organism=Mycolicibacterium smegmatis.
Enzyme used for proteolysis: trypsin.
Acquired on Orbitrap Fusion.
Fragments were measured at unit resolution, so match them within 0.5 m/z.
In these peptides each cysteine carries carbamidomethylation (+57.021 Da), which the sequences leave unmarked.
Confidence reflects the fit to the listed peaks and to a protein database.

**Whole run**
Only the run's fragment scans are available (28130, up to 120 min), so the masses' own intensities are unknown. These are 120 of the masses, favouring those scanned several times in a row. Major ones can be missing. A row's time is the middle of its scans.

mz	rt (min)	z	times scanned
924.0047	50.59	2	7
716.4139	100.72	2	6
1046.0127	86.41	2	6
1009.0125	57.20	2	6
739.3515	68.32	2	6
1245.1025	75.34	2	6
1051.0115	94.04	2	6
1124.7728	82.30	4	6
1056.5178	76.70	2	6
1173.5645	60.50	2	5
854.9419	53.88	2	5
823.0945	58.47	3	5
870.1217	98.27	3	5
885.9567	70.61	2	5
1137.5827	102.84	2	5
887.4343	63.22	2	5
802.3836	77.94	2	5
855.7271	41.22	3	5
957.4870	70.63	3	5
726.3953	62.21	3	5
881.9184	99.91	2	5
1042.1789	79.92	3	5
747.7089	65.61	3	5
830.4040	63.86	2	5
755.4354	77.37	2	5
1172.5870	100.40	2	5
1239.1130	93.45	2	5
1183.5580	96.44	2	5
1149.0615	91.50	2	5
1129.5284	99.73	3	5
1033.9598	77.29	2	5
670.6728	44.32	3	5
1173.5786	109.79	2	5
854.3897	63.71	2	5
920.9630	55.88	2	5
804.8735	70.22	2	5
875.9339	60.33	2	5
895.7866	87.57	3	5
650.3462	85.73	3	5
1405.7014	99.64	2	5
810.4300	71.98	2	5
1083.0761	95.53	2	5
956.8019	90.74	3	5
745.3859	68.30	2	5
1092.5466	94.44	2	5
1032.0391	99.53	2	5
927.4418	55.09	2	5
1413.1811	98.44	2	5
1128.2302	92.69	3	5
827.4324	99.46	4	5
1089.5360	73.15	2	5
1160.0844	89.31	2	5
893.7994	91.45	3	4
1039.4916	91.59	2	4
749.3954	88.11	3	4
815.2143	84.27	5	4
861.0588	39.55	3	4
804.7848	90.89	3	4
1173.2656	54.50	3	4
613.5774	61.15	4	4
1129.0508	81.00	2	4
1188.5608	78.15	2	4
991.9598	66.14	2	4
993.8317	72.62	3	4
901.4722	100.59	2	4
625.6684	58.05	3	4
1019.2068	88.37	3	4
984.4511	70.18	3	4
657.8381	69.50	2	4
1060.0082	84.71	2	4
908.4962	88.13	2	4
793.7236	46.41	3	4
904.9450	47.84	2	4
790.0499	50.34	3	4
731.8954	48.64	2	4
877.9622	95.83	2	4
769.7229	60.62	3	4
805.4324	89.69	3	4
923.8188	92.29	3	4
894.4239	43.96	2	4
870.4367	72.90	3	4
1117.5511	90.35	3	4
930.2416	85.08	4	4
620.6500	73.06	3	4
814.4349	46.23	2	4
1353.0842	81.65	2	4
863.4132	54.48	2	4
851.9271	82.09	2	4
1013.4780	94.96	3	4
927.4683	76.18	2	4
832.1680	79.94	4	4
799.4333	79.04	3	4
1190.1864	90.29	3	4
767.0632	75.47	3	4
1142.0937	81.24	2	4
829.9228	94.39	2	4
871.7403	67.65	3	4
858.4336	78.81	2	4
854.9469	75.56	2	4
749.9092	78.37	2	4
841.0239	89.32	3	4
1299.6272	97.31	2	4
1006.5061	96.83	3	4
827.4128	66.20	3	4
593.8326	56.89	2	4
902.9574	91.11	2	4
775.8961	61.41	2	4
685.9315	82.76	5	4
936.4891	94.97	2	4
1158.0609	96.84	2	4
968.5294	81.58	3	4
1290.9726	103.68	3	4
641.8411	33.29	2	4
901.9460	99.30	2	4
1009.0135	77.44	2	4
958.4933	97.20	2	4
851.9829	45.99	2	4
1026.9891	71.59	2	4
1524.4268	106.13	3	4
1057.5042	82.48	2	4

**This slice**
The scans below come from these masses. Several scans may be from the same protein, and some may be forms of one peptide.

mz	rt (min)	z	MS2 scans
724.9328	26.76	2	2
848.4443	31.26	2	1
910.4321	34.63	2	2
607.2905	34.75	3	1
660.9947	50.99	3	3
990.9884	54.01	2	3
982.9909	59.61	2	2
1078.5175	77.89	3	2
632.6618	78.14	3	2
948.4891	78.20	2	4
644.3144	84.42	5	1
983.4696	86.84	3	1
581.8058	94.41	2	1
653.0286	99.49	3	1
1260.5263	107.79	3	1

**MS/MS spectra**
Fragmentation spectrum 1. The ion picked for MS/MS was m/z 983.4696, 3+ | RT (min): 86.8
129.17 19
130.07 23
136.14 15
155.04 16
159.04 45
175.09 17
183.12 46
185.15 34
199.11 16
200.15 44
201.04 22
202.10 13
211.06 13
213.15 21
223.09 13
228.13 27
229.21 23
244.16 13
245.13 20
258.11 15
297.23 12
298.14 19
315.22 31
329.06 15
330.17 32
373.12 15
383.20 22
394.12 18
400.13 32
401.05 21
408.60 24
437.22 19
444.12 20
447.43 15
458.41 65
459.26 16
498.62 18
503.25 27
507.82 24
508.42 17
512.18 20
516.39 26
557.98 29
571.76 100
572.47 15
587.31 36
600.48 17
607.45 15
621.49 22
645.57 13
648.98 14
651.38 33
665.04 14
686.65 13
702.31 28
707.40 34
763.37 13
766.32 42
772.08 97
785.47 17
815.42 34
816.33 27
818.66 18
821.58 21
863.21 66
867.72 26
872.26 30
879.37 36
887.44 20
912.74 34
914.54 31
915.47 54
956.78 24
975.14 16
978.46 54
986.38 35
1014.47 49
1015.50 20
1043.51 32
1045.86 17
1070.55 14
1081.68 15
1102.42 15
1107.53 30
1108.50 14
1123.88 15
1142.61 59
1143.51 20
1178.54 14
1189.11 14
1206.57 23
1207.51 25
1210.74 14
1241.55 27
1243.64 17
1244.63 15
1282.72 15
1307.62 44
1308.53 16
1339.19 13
Proposed peptide: HIDHPSEVVQVGDEVTVEVLDVDM(+15.99)DR [very high]
Source protein: Small ribosomal subunit protein bS1 (rpsA, A0QYY6)
Peak labels: 175.09 -> y1 | 223.09 -> a2 | 437.22 -> y3 | 458.41 -> b8^2+ | 503.25 -> b4 | 507.82 -> b9^2+ | 571.76 -> b10^2+ | 621.49 -> b11^2+ | 651.38 -> y5 | 707.40 -> b13^2+ | 766.32 -> y6 | 772.08 -> b14^2+ | 821.58 -> b15^2+ | 872.26 -> b16^2+ | 879.37 -> y7 | 887.44 -> a8 or b24^3+ | 915.47 -> b8 | 978.46 -> y8 | 986.38 -> b18^2+ | 1014.47 -> b9 | 1015.50 -> b9 13C | 1107.53 -> y9 | 1108.50 -> y9 13C | 1142.61 -> b10 | 1143.51 -> b10 13C | 1206.57 -> y10 | 1241.55 -> b11 | 1307.62 -> y11 | 1308.53 -> y11 13C

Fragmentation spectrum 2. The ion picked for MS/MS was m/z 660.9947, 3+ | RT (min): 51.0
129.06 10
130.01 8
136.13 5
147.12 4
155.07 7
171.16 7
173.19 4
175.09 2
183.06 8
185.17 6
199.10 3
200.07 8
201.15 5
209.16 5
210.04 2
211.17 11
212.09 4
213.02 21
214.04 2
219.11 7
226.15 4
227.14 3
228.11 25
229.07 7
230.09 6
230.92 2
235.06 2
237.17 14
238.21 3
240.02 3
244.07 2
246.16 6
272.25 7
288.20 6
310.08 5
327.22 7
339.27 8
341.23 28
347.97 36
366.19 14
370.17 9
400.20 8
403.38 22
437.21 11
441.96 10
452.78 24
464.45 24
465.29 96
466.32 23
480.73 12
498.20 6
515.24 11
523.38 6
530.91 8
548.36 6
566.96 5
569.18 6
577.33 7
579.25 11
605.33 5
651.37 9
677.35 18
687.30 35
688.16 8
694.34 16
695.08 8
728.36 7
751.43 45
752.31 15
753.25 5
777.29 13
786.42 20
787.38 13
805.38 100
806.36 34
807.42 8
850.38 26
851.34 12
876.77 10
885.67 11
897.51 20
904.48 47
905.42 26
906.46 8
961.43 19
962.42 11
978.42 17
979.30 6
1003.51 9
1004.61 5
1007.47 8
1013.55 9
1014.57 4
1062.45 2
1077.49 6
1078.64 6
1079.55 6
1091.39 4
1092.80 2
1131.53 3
Proposed peptide: HVEVPDQVVQVGDDAM(+15.99)VK [very high]
Source protein: Small ribosomal subunit protein bS1 (rpsA, A0QYY6)
Peak labels: 129.06 -> y1-18 | 147.12 -> y1 | 209.16 -> a2 | 219.11 -> b2-18 | 228.11 -> y2-18 | 237.17 -> b2 | 246.16 -> y2 | 347.97 -> y6^2+ | 366.19 -> b3 | 403.38 -> b7^2+ | 452.78 -> b8^2+ | 465.29 -> b4 | 466.32 -> b4 13C | 480.73 -> y9-18^2+ | 579.25 -> y5 | 677.35 -> b6 | 694.34 -> y6 | 751.43 -> y7 | 752.31 -> y7 13C | 805.38 -> b7 | 806.36 -> b7 13C | 850.38 -> y8 | 851.34 -> y8 13C | 904.48 -> b8 | 905.42 -> b8 13C | 961.43 -> y9-17 | 962.42 -> y9-17 13C | 978.42 -> y9 | 979.30 -> y9 13C | 1003.51 -> b9 | 1004.61 -> b9 13C | 1077.49 -> y10 | 1131.53 -> b10

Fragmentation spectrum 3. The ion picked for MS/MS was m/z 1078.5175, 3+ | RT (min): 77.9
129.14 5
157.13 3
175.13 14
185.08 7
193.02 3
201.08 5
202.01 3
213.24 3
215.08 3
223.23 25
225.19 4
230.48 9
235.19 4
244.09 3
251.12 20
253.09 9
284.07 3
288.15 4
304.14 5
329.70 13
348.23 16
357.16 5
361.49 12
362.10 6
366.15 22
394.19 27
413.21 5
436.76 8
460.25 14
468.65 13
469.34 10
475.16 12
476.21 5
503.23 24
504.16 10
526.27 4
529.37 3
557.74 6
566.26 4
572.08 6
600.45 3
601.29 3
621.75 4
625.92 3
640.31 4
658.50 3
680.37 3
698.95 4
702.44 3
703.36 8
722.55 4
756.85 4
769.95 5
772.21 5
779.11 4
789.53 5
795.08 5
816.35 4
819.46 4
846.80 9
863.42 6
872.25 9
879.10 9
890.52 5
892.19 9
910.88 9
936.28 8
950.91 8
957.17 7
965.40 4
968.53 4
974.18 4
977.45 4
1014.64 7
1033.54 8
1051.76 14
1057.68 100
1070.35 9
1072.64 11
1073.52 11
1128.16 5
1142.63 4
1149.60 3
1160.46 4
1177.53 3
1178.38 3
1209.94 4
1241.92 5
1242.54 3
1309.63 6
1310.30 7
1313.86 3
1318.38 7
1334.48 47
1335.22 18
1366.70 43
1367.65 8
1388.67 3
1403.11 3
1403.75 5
Compared with scan 1, the neutral mass is about 285.14 Da heavier. Shared peaks include scan 1's b4, b10, b16^2+ and y1.
Proposed peptide: HIDHPSEVVQVGDEVTVEVLDVDM(+15.99)DRER [very high]
Source protein: Small ribosomal subunit protein bS1 (rpsA, A0QYY6)
Peak labels: 157.13 -> y1-18 | 175.13 -> y1 | 223.23 -> a2 | 251.12 -> b2 | 288.15 -> y4^2+ | 304.14 -> y2 | 348.23 -> b3-18 | 366.15 -> b3 | 460.25 -> y3 | 468.65 -> y7^2+ | 475.16 -> a4 | 503.23 -> b4 | 504.16 -> b4 13C | 816.35 -> b7 | 846.80 -> y14^2+ | 872.25 -> b16^2+ | 879.10 -> y23^3+ | 910.88 -> y15^2+ | 968.53 -> y16^2+ | 1072.64 -> precursor-18^3+ | 1142.63 -> b10 | 1149.60 -> b21^2+

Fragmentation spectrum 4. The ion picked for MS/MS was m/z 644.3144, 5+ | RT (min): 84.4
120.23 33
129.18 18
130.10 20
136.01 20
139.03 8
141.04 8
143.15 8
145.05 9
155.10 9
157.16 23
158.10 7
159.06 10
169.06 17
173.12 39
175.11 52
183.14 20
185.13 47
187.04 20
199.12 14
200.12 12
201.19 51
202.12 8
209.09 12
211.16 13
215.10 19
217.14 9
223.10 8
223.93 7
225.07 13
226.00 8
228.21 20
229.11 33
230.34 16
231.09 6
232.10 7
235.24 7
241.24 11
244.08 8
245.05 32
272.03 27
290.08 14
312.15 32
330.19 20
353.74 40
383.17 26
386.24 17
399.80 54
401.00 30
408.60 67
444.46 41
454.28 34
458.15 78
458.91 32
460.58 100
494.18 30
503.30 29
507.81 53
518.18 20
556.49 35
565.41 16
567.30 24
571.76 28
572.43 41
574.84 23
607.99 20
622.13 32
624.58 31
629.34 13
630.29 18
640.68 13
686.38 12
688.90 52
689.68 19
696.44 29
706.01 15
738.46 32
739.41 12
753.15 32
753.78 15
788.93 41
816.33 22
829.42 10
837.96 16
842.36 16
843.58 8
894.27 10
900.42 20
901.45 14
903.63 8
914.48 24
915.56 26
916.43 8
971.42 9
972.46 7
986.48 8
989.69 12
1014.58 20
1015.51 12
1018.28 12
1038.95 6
Relative to scan 3, this peptide measures about 16.00 Da lighter. Shared peaks include that scan's b4, b7 and y1.
Proposed peptide: HIDHPSEVVQVGDEVTVEVLDVDMDRER [very high]
Source protein: Small ribosomal subunit protein bS1 (rpsA, A0QYY6)
Peak labels: 175.11 -> y1 | 223.10 -> a2 | 353.74 -> y5^2+ | 408.60 -> b7^2+ | 458.15 -> b8^2+ | 503.30 -> b4 | 507.81 -> b9^2+ | 571.76 -> b10^2+ | 624.58 -> y10^2+ | 688.90 -> y11^2+ | 738.46 -> y12^2+ | 788.93 -> y13^2+ | 816.33 -> b7 | 915.56 -> b8 | 916.43 -> b8 13C | 1014.58 -> b9 | 1015.51 -> b9 13C | 1038.95 -> y18^2+

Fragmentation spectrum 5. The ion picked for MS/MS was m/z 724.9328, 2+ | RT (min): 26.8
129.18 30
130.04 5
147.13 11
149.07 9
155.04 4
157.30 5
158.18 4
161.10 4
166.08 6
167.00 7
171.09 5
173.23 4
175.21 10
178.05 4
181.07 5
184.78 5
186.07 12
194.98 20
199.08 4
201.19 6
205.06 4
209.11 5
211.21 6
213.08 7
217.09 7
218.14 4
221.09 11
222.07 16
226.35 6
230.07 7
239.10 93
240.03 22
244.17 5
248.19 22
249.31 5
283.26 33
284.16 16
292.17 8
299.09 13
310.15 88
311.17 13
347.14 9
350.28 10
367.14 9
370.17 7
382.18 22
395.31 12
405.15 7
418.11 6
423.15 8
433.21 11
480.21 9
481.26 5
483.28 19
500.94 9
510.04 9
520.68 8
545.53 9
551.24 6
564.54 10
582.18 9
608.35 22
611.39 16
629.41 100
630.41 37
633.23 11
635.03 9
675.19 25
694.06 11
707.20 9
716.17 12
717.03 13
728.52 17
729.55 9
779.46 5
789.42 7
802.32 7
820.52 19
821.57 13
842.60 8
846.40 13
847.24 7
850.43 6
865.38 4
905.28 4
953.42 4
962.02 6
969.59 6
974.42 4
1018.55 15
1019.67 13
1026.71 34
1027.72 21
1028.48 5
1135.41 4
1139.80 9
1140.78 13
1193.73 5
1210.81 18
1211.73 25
Proposed peptide: THAIGQIVPGKVTK [very high]
Source protein: Small ribosomal subunit protein bS1 (rpsA, A0QYY6)
Peak labels: 129.18 -> y1-18 | 147.13 -> y1 | 211.21 -> a2 | 221.09 -> b2-18 | 239.10 -> b2 | 248.19 -> y2 | 292.17 -> b3-18 | 310.15 -> b3 | 347.14 -> y3 | 395.31 -> a4 | 423.15 -> b4 | 480.21 -> b5 | 608.35 -> b6 | 611.39 -> y6-18 | 629.41 -> y6 | 630.41 -> y6 13C | 716.17 -> precursor-18^2+ | 728.52 -> y7 | 729.55 -> y7 13C | 820.52 -> b8 | 969.59 -> y9 | 1026.71 -> y10 | 1027.72 -> y10 13C | 1139.80 -> y11 | 1193.73 -> y12-17 | 1210.81 -> y12

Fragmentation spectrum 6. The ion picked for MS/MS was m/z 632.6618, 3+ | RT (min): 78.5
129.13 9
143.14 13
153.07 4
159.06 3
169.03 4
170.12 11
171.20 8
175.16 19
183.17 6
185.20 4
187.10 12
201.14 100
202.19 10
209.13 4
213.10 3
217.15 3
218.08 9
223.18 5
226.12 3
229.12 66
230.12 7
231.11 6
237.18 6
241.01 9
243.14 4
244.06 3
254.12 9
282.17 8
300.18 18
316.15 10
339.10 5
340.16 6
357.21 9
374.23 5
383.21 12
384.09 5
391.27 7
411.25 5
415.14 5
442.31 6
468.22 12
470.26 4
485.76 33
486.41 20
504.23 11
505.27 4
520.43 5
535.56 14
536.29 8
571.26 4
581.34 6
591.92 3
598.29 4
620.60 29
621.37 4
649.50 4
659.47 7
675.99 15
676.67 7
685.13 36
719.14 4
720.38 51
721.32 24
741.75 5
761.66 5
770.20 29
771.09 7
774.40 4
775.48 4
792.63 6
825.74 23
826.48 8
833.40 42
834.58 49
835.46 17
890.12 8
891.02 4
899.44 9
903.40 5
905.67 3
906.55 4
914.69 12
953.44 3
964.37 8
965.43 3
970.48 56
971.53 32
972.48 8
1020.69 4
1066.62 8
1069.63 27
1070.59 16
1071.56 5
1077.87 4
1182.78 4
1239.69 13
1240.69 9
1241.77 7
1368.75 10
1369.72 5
Proposed peptide: VEEGIEGLVHISELSER [very high]
Source protein: Small ribosomal subunit protein bS1 (rpsA, A0QYY6)
Peak labels: 175.16 -> y1 | 201.14 -> a2 | 229.12 -> b2 | 340.16 -> b3-18 | 357.21 -> y9^3+ | 391.27 -> y3 | 415.14 -> b4 | 485.76 -> y8^2+ | 504.23 -> y4 | 505.27 -> y4 13C | 535.56 -> y9^2+ | 591.92 -> y10^2+ | 620.60 -> y11^2+ | 675.99 -> y12-18^2+ | 685.13 -> y12^2+ | 720.38 -> y6 | 721.32 -> y6 13C | 770.20 -> y14^2+ | 833.40 -> y7 | 834.58 -> y15^2+ | 899.44 -> y16^2+ | 953.44 -> y8-17 | 970.48 -> y8 | 971.53 -> y8 13C | 1069.63 -> y9 | 1070.59 -> y9 13C | 1182.78 -> y10 | 1239.69 -> y11 | 1240.69 -> y11 13C | 1368.75 -> y12 | 1369.72 -> y12 13C

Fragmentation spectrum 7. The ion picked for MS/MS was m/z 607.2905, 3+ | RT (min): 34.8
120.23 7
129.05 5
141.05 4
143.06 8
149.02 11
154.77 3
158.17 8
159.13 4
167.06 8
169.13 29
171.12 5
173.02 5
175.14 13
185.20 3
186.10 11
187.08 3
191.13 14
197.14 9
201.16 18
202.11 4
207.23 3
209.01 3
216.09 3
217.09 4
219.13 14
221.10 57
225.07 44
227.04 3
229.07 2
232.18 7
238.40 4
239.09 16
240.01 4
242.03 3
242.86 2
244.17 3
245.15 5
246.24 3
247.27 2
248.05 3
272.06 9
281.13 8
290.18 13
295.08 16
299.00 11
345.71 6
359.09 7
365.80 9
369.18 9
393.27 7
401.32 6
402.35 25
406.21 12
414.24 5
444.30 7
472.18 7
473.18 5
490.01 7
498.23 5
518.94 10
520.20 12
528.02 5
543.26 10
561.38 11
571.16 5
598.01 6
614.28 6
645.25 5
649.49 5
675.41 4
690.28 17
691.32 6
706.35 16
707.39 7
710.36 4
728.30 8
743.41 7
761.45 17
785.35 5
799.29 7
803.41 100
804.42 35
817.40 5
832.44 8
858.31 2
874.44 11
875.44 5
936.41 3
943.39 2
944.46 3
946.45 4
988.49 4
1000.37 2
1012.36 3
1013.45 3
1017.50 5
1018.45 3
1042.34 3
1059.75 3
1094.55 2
Proposed peptide: FAAAEAEAANAPVSNGSSR [very high]
Source protein: Small ribosomal subunit protein bS1 (rpsA, A0QYY6)
Peak labels: 175.14 -> y1 | 191.13 -> a2 | 201.16 -> b2-18 | 219.13 -> b2 | 244.17 -> y2-18 | 245.15 -> y2-17 | 272.06 -> b3-18 | 290.18 -> b3 | 402.35 -> y8^2+ | 406.21 -> y4 | 520.20 -> y5 | 543.26 -> b6-18 | 561.38 -> b6 | 690.28 -> b7 | 691.32 -> b7 13C | 706.35 -> y7 | 707.39 -> y7 13C | 761.45 -> b8 | 785.35 -> y8-18 | 803.41 -> y8 | 804.42 -> y8 13C | 832.44 -> b9 | 874.44 -> y9 | 875.44 -> y9 13C | 946.45 -> b10 | 988.49 -> y10 | 1017.50 -> b11 | 1018.45 -> b11 13C

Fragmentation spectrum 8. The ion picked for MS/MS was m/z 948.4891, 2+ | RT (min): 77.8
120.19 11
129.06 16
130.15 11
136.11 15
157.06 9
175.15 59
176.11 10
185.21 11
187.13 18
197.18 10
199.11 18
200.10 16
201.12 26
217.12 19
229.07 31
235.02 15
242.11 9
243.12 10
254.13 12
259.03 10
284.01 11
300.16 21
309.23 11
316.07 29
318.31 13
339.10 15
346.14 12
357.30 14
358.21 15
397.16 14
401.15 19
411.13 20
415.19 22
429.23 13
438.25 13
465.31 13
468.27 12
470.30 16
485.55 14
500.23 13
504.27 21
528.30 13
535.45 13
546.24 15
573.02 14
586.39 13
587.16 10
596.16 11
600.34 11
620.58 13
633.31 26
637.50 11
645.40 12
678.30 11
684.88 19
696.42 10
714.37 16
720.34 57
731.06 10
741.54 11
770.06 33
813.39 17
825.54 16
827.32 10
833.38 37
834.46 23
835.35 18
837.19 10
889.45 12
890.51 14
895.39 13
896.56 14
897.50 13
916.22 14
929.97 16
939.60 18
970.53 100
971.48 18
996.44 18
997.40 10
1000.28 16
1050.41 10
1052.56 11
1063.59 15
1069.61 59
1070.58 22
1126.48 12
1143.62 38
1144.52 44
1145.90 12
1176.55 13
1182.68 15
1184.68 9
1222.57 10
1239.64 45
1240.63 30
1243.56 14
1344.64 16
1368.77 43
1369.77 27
The same neutral mass as scan 6, in a different charge state. Shared peaks include that scan's y8, y9, y9^2+, y10, y11, y12, y12^2+ and y14^2+.
Proposed peptide: VEEGIEGLVHISELSER [very high]
Source protein: Small ribosomal subunit protein bS1 (rpsA, A0QYY6)
Peak labels: 157.06 -> y1-18 | 175.15 -> y1 | 201.12 -> a2 | 229.07 -> b2 | 358.21 -> b3 | 397.16 -> b4-18 | 415.19 -> b4 | 500.23 -> a5 | 504.27 -> y4 | 528.30 -> b5 | 535.45 -> y9^2+ | 633.31 -> y5 | 684.88 -> y12^2+ | 714.37 -> b7 | 720.34 -> y6 | 741.54 -> y13^2+ | 770.06 -> y14^2+ | 827.32 -> b8 | 833.38 -> y7 | 834.46 -> y7 13C | 939.60 -> precursor-18^2+ | 970.53 -> y8 | 971.48 -> y8 13C | 1052.56 -> y9-17 | 1063.59 -> b10 | 1069.61 -> y9 | 1070.58 -> y9 13C | 1176.55 -> b11 | 1182.68 -> y10 | 1239.64 -> y11 | 1240.63 -> y11 13C | 1368.77 -> y12 | 1369.77 -> y12 13C

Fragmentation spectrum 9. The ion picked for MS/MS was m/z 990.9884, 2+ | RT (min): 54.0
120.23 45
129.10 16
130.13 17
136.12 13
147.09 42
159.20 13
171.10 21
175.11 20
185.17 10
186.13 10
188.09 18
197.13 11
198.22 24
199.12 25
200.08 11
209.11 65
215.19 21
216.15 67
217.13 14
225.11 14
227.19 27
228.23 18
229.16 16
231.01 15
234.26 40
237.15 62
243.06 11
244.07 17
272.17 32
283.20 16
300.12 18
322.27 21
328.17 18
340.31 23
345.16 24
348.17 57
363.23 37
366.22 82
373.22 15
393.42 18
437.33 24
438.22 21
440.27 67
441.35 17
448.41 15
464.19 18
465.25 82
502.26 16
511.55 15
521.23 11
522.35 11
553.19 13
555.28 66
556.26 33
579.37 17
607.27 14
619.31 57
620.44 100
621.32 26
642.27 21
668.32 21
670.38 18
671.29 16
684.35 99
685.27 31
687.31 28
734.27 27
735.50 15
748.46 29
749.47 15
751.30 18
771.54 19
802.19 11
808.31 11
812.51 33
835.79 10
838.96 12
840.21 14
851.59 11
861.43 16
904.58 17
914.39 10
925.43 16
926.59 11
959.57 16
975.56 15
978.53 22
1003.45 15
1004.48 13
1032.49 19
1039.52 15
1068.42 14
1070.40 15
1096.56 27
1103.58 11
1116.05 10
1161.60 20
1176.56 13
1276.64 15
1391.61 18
The same neutral mass as scan 2, in a different charge state, but 3 min later. The peaks in common include that scan's b3, b4, b8, b9, y1, y5, y7 and y9.
Proposed peptide: HVEVPDQVVQVGDDAM(+15.99)VK [very high]
Source protein: Small ribosomal subunit protein bS1 (rpsA, A0QYY6)
Peak labels: 129.10 -> y1-18 | 130.13 -> y1-17 | 147.09 -> y1 | 209.11 -> a2 | 237.15 -> b2 | 348.17 -> b3-18 | 366.22 -> b3 | 393.42 -> y3 | 437.33 -> a4 | 464.19 -> y4 | 465.25 -> b4 | 579.37 -> y5 | 734.27 -> y7-17 | 751.30 -> y7 | 904.58 -> b8 | 978.53 -> y9 | 1003.45 -> b9 | 1176.56 -> y11

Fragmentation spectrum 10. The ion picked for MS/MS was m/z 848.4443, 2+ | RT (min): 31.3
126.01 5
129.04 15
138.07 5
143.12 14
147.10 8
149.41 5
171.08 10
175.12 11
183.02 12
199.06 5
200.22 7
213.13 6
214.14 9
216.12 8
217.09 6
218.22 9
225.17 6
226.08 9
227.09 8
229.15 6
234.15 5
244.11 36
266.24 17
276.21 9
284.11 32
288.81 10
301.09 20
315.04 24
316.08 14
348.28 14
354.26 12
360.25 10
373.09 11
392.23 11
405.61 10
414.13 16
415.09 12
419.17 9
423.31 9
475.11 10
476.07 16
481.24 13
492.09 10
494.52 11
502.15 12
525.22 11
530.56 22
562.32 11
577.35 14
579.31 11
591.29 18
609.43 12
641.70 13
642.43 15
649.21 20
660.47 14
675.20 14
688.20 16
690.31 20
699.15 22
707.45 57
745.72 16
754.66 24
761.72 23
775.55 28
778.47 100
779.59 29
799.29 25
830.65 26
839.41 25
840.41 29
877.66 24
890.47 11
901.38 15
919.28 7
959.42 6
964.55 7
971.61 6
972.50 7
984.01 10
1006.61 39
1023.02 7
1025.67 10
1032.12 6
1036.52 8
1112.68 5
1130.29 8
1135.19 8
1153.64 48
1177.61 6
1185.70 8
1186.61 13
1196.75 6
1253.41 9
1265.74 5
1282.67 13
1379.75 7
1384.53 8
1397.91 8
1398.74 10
Proposed peptide: VAQDEFEVAGRPIHK [very high]
Source protein: Cytochrome P450 51 (MSMEG_5863, A0R4K2)
Peak labels: 129.04 -> y1-18 | 143.12 -> a2 | 147.10 -> y1 | 171.08 -> b2 | 266.24 -> y2-18 | 284.11 -> y2 | 414.13 -> b4 | 525.22 -> b5-18 | 577.35 -> y10^2+ | 690.31 -> b6 | 707.45 -> y6 | 778.47 -> y7 | 779.59 -> y7 13C | 839.41 -> precursor-18^2+ | 877.66 -> y8 | 890.47 -> a8 | 901.38 -> b8-17 | 972.50 -> b9-17 | 1006.61 -> y9 | 1153.64 -> y10 | 1265.74 -> y11-17 | 1282.67 -> y11 | 1379.75 -> y12-18

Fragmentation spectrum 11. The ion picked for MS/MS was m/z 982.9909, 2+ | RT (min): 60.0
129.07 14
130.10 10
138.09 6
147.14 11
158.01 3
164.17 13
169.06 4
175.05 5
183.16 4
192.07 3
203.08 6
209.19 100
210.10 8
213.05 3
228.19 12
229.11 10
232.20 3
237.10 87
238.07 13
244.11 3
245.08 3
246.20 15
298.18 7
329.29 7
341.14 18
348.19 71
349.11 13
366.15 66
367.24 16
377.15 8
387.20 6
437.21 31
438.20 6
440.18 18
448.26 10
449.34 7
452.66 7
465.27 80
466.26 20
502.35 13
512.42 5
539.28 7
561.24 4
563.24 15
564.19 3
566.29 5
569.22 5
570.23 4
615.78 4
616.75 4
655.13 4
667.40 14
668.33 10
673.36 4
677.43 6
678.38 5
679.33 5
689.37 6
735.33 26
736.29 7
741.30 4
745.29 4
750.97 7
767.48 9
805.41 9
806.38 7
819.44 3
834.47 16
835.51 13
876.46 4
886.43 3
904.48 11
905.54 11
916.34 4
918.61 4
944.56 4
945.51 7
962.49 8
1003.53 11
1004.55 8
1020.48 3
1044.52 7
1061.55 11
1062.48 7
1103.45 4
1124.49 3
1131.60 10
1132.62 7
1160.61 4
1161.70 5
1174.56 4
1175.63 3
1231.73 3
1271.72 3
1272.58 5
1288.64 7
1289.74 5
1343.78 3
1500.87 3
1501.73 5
Compared with scan 9, this peptide measures about 15.99 Da lighter. Shared peaks include that scan's b2, b3, b4, b8, b9 and y1. Moved by the same mass: that scan's y3 to 377.15, y4 to 448.26, y5 to 563.24, y7 to 735.33, y9 to 962.49.
Proposed peptide: HVEVPDQVVQVGDDAMVK [very high]
Source protein: Small ribosomal subunit protein bS1 (rpsA, A0QYY6)
Peak labels: 129.07 -> y1-18 | 147.14 -> y1 | 209.19 -> a2 | 228.19 -> y2-18 | 237.10 -> b2 | 246.20 -> y2 | 348.19 -> b3-18 | 366.15 -> b3 | 367.24 -> b3 13C | 377.15 -> y3 | 437.21 -> a4 | 448.26 -> y4 | 465.27 -> b4 | 466.26 -> b4 13C | 502.35 -> b9^2+ | 563.24 -> y5 | 564.19 -> y5 13C | 677.43 -> b6 | 735.33 -> y7 | 736.29 -> y7 13C | 805.41 -> b7 | 834.47 -> y8 | 876.46 -> a8 | 886.43 -> b8-18 | 904.48 -> b8 | 905.54 -> y17-18^2+ | 944.56 -> y9-18 | 945.51 -> y9-17 | 962.49 -> y9 | 1003.53 -> b9 | 1004.55 -> b9 13C | 1044.52 -> y10-17 | 1061.55 -> y10 | 1062.48 -> y10 13C | 1131.60 -> b10 | 1132.62 -> b10 13C | 1160.61 -> y11 | 1271.72 -> y12-17 | 1288.64 -> y12 | 1289.74 -> y12 13C

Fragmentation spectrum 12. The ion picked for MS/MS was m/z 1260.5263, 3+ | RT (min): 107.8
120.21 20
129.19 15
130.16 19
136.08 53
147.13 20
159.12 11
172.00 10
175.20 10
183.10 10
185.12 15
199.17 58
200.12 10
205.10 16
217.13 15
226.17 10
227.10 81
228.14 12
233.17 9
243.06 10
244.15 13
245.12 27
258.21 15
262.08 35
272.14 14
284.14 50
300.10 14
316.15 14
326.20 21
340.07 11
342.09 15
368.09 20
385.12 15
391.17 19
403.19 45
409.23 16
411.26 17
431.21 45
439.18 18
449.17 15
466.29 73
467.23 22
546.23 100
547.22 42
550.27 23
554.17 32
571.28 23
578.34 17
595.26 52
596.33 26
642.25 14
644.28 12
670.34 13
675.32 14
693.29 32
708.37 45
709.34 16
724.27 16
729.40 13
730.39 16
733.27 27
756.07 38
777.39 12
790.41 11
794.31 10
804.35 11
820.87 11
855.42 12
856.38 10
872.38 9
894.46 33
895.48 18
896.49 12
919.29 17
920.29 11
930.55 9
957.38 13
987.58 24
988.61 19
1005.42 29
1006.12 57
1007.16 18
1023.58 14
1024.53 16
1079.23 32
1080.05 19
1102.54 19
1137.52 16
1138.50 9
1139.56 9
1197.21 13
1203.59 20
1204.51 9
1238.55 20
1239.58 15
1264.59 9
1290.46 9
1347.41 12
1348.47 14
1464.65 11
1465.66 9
Proposed peptide: YGM(+15.99)ADSYDEQGNYIFPEGFDPETNEWLEGFDK [very high]
Source protein: Small ribosomal subunit protein bS1 (rpsA, A0QYY6)
Peak labels: 120.21 -> imm(F) | 136.08 -> imm(Y) | 147.13 -> y1 | 159.12 -> imm(W) | 205.10 -> y3^2+ | 244.15 -> y2-18 | 245.12 -> y2-17 | 262.08 -> y2 | 340.07 -> a3 | 368.09 -> b3 | 391.17 -> y3-18 | 409.23 -> y3 | 439.18 -> b4 | 449.17 -> y4-17 | 466.29 -> y4 | 467.23 -> y4 13C | 554.17 -> b5 | 595.26 -> y5 | 596.33 -> y5 13C | 708.37 -> y6 | 709.34 -> y6 13C | 790.41 -> y13^2+ | 804.35 -> b7 | 894.46 -> y7 | 895.48 -> y7 13C | 919.29 -> b8 | 920.29 -> b8 13C | 957.38 -> y16^2+ | 1005.42 -> y17^2+ or y8-18 | 1023.58 -> y8 | 1079.23 -> y18^2+ | 1137.52 -> y9 | 1138.50 -> y9 13C | 1238.55 -> y10 | 1239.58 -> y10 13C | 1347.41 -> b12 | 1464.65 -> y12 | 1465.66 -> y12 13C

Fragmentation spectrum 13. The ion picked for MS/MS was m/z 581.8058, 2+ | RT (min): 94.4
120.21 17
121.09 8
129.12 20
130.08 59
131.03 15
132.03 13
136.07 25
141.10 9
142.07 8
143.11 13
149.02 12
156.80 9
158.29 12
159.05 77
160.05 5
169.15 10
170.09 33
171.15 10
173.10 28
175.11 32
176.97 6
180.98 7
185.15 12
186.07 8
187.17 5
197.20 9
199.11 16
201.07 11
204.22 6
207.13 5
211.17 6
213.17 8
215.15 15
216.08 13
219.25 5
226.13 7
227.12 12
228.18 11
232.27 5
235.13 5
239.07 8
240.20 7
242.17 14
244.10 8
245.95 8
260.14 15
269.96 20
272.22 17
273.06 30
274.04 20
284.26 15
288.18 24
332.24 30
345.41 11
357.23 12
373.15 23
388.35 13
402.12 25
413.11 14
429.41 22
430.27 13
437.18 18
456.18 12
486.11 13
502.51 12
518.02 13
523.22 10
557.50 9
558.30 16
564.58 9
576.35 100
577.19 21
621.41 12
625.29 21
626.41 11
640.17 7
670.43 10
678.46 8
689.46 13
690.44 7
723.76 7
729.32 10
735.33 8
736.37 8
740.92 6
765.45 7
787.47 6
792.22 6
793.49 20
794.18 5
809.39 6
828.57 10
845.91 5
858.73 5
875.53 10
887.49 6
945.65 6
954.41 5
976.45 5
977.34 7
Proposed peptide: WTWIPFGAGK [very high]
Source protein: Cytochrome P450 51 (MSMEG_5863, A0R4K2)
Peak labels: 120.21 -> imm(F) | 129.12 -> y1-18 | 130.08 -> y1-17 | 204.22 -> y2 | 260.14 -> a2 | 288.18 -> b2 | 332.24 -> y4 | 345.41 -> y7^2+ | 456.18 -> b3-18 | 576.35 -> y6 | 577.19 -> y6 13C | 689.46 -> y7 | 690.44 -> y7 13C | 875.53 -> y8 | 976.45 -> y9

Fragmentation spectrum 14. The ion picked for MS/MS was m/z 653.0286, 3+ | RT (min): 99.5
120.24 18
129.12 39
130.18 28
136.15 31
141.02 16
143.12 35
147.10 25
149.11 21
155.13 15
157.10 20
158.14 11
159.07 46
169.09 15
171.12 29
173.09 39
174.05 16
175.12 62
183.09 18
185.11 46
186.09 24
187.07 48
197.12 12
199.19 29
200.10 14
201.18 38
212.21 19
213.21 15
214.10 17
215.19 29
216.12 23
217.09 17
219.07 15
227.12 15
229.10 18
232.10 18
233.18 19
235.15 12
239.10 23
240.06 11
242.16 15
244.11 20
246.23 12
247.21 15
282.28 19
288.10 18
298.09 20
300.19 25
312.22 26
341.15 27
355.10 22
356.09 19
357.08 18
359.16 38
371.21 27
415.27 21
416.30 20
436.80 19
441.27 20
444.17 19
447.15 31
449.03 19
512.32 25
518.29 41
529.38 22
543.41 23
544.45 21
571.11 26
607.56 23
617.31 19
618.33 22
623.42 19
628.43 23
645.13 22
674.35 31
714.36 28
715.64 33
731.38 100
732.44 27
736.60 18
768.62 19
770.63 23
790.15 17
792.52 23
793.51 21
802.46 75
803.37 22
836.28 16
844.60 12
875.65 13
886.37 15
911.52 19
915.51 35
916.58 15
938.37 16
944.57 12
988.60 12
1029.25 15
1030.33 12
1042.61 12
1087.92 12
Proposed peptide: AATDLGVSTLLIAGGVAANSR [very high]
Source protein: tRNA N6-adenosine threonylcarbamoyltransferase (tsaD, A0QSS1)
Peak labels: 143.12 -> b2 | 157.10 -> y1-18 | 175.12 -> y1 | 244.11 -> b3 | 341.15 -> b4-18 | 359.16 -> b4 | 447.15 -> y4 | 518.29 -> y5 | 617.31 -> y6 | 628.43 -> b7 | 674.35 -> y7 | 714.36 -> y8-17 | 731.38 -> y8 | 732.44 -> y8 13C | 802.46 -> y9 | 803.37 -> y9 13C | 911.52 -> b10-18 | 915.51 -> y10 | 916.58 -> y10 13C | 1042.61 -> b11

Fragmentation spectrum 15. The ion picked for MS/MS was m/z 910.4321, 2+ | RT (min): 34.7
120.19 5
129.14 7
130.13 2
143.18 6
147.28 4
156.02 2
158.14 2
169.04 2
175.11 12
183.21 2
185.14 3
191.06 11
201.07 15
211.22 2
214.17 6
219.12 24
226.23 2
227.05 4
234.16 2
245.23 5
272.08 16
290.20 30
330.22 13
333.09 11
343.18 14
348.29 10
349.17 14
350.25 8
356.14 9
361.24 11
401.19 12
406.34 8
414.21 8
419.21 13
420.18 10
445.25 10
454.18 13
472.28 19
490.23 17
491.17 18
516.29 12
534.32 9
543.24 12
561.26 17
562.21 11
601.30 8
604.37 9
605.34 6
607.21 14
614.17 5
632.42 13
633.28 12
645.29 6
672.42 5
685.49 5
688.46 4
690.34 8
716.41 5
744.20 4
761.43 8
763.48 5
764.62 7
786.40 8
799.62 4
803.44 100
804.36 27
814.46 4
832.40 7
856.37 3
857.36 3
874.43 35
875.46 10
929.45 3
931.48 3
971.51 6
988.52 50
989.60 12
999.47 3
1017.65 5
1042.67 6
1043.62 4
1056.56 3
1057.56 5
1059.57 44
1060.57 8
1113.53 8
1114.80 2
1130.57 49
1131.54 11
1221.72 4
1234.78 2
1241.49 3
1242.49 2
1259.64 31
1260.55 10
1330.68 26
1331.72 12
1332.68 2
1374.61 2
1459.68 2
The same neutral mass as scan 7, in a different charge state and at about the same time. Shared peaks include that scan's b7, b8, b9, y1, y4, y8, y9 and y10.
Proposed peptide: FAAAEAEAANAPVSNGSSR [very high]
Source protein: Small ribosomal subunit protein bS1 (rpsA, A0QYY6)
Peak labels: 158.14 -> y1-17 | 175.11 -> y1 | 191.06 -> a2 | 201.07 -> b2-18 | 219.12 -> b2 | 245.23 -> y2-17 | 272.08 -> b3-18 | 290.20 -> b3 | 343.18 -> b4-18 | 349.17 -> y3 | 361.24 -> b4 | 406.34 -> y4 | 472.28 -> b5-18 | 490.23 -> b5 | 543.24 -> b6-18 | 561.26 -> b6 | 607.21 -> y6 | 672.42 -> b7-18 | 690.34 -> b7 | 761.43 -> b8 | 786.40 -> y8-17 | 803.44 -> y8 | 804.36 -> y8 13C | 814.46 -> b9-18 | 832.40 -> b9 | 856.37 -> y9-18 | 874.43 -> y9 | 875.46 -> y9 13C | 929.45 -> b10-17 | 971.51 -> y10-17 | 988.52 -> y10 | 989.60 -> y10 13C | 999.47 -> b11-18 | 1059.57 -> y11 | 1060.57 -> y11 13C | 1113.53 -> y12-17 | 1130.57 -> y12 | 1131.54 -> y12 13C | 1259.64 -> y13 | 1260.55 -> y13 13C | 1330.68 -> y14 | 1331.72 -> y14 13C | 1459.68 -> y15

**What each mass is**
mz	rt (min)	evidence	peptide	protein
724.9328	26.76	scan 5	THAIGQIVPGKVTK	rpsA
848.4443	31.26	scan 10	VAQDEFEVAGRPIHK	Cytochrome P450 51 (A0R4K2)
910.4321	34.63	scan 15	FAAAEAEAANAPVSNGSSR	rpsA
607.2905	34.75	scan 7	FAAAEAEAANAPVSNGSSR	rpsA
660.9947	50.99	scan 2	HVEVPDQVVQVGDDAM(+15.99)VK	rpsA
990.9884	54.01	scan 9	HVEVPDQVVQVGDDAM(+15.99)VK	rpsA
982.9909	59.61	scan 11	HVEVPDQVVQVGDDAMVK	rpsA
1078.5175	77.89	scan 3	HIDHPSEVVQVGDEVTVEVLDVDM(+15.99)DRER	rpsA
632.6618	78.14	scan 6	VEEGIEGLVHISELSER	rpsA
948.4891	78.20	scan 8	VEEGIEGLVHISELSER	rpsA
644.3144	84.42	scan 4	HIDHPSEVVQVGDEVTVEVLDVDMDRER	rpsA
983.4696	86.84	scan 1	HIDHPSEVVQVGDEVTVEVLDVDM(+15.99)DR	rpsA
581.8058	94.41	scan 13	WTWIPFGAGK	Cytochrome P450 51 (A0R4K2)
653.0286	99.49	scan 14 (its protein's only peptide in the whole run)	AATDLGVSTLLIAGGVAANSR	tsaD (rests on one peptide)
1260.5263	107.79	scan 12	YGM(+15.99)ADSYDEQGNYIFPEGFDPETNEWLEGFDK	rpsA

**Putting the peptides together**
- Scans 1, 2, 3, 4, 5, 6, 7, 8, 9, 11, 12 and 15: 7 peptides of Small ribosomal subunit protein bS1 (rpsA, A0QYY6). These scans cover residues 244-271, 290-303, 313-347, 378-409 and 435-453 of its 479 residues.
- Scans 10 and 13: 2 peptides of Cytochrome P450 51 (MSMEG_5863, A0R4K2). These scans cover residues 328-342 and 383-392 of its 451 residues.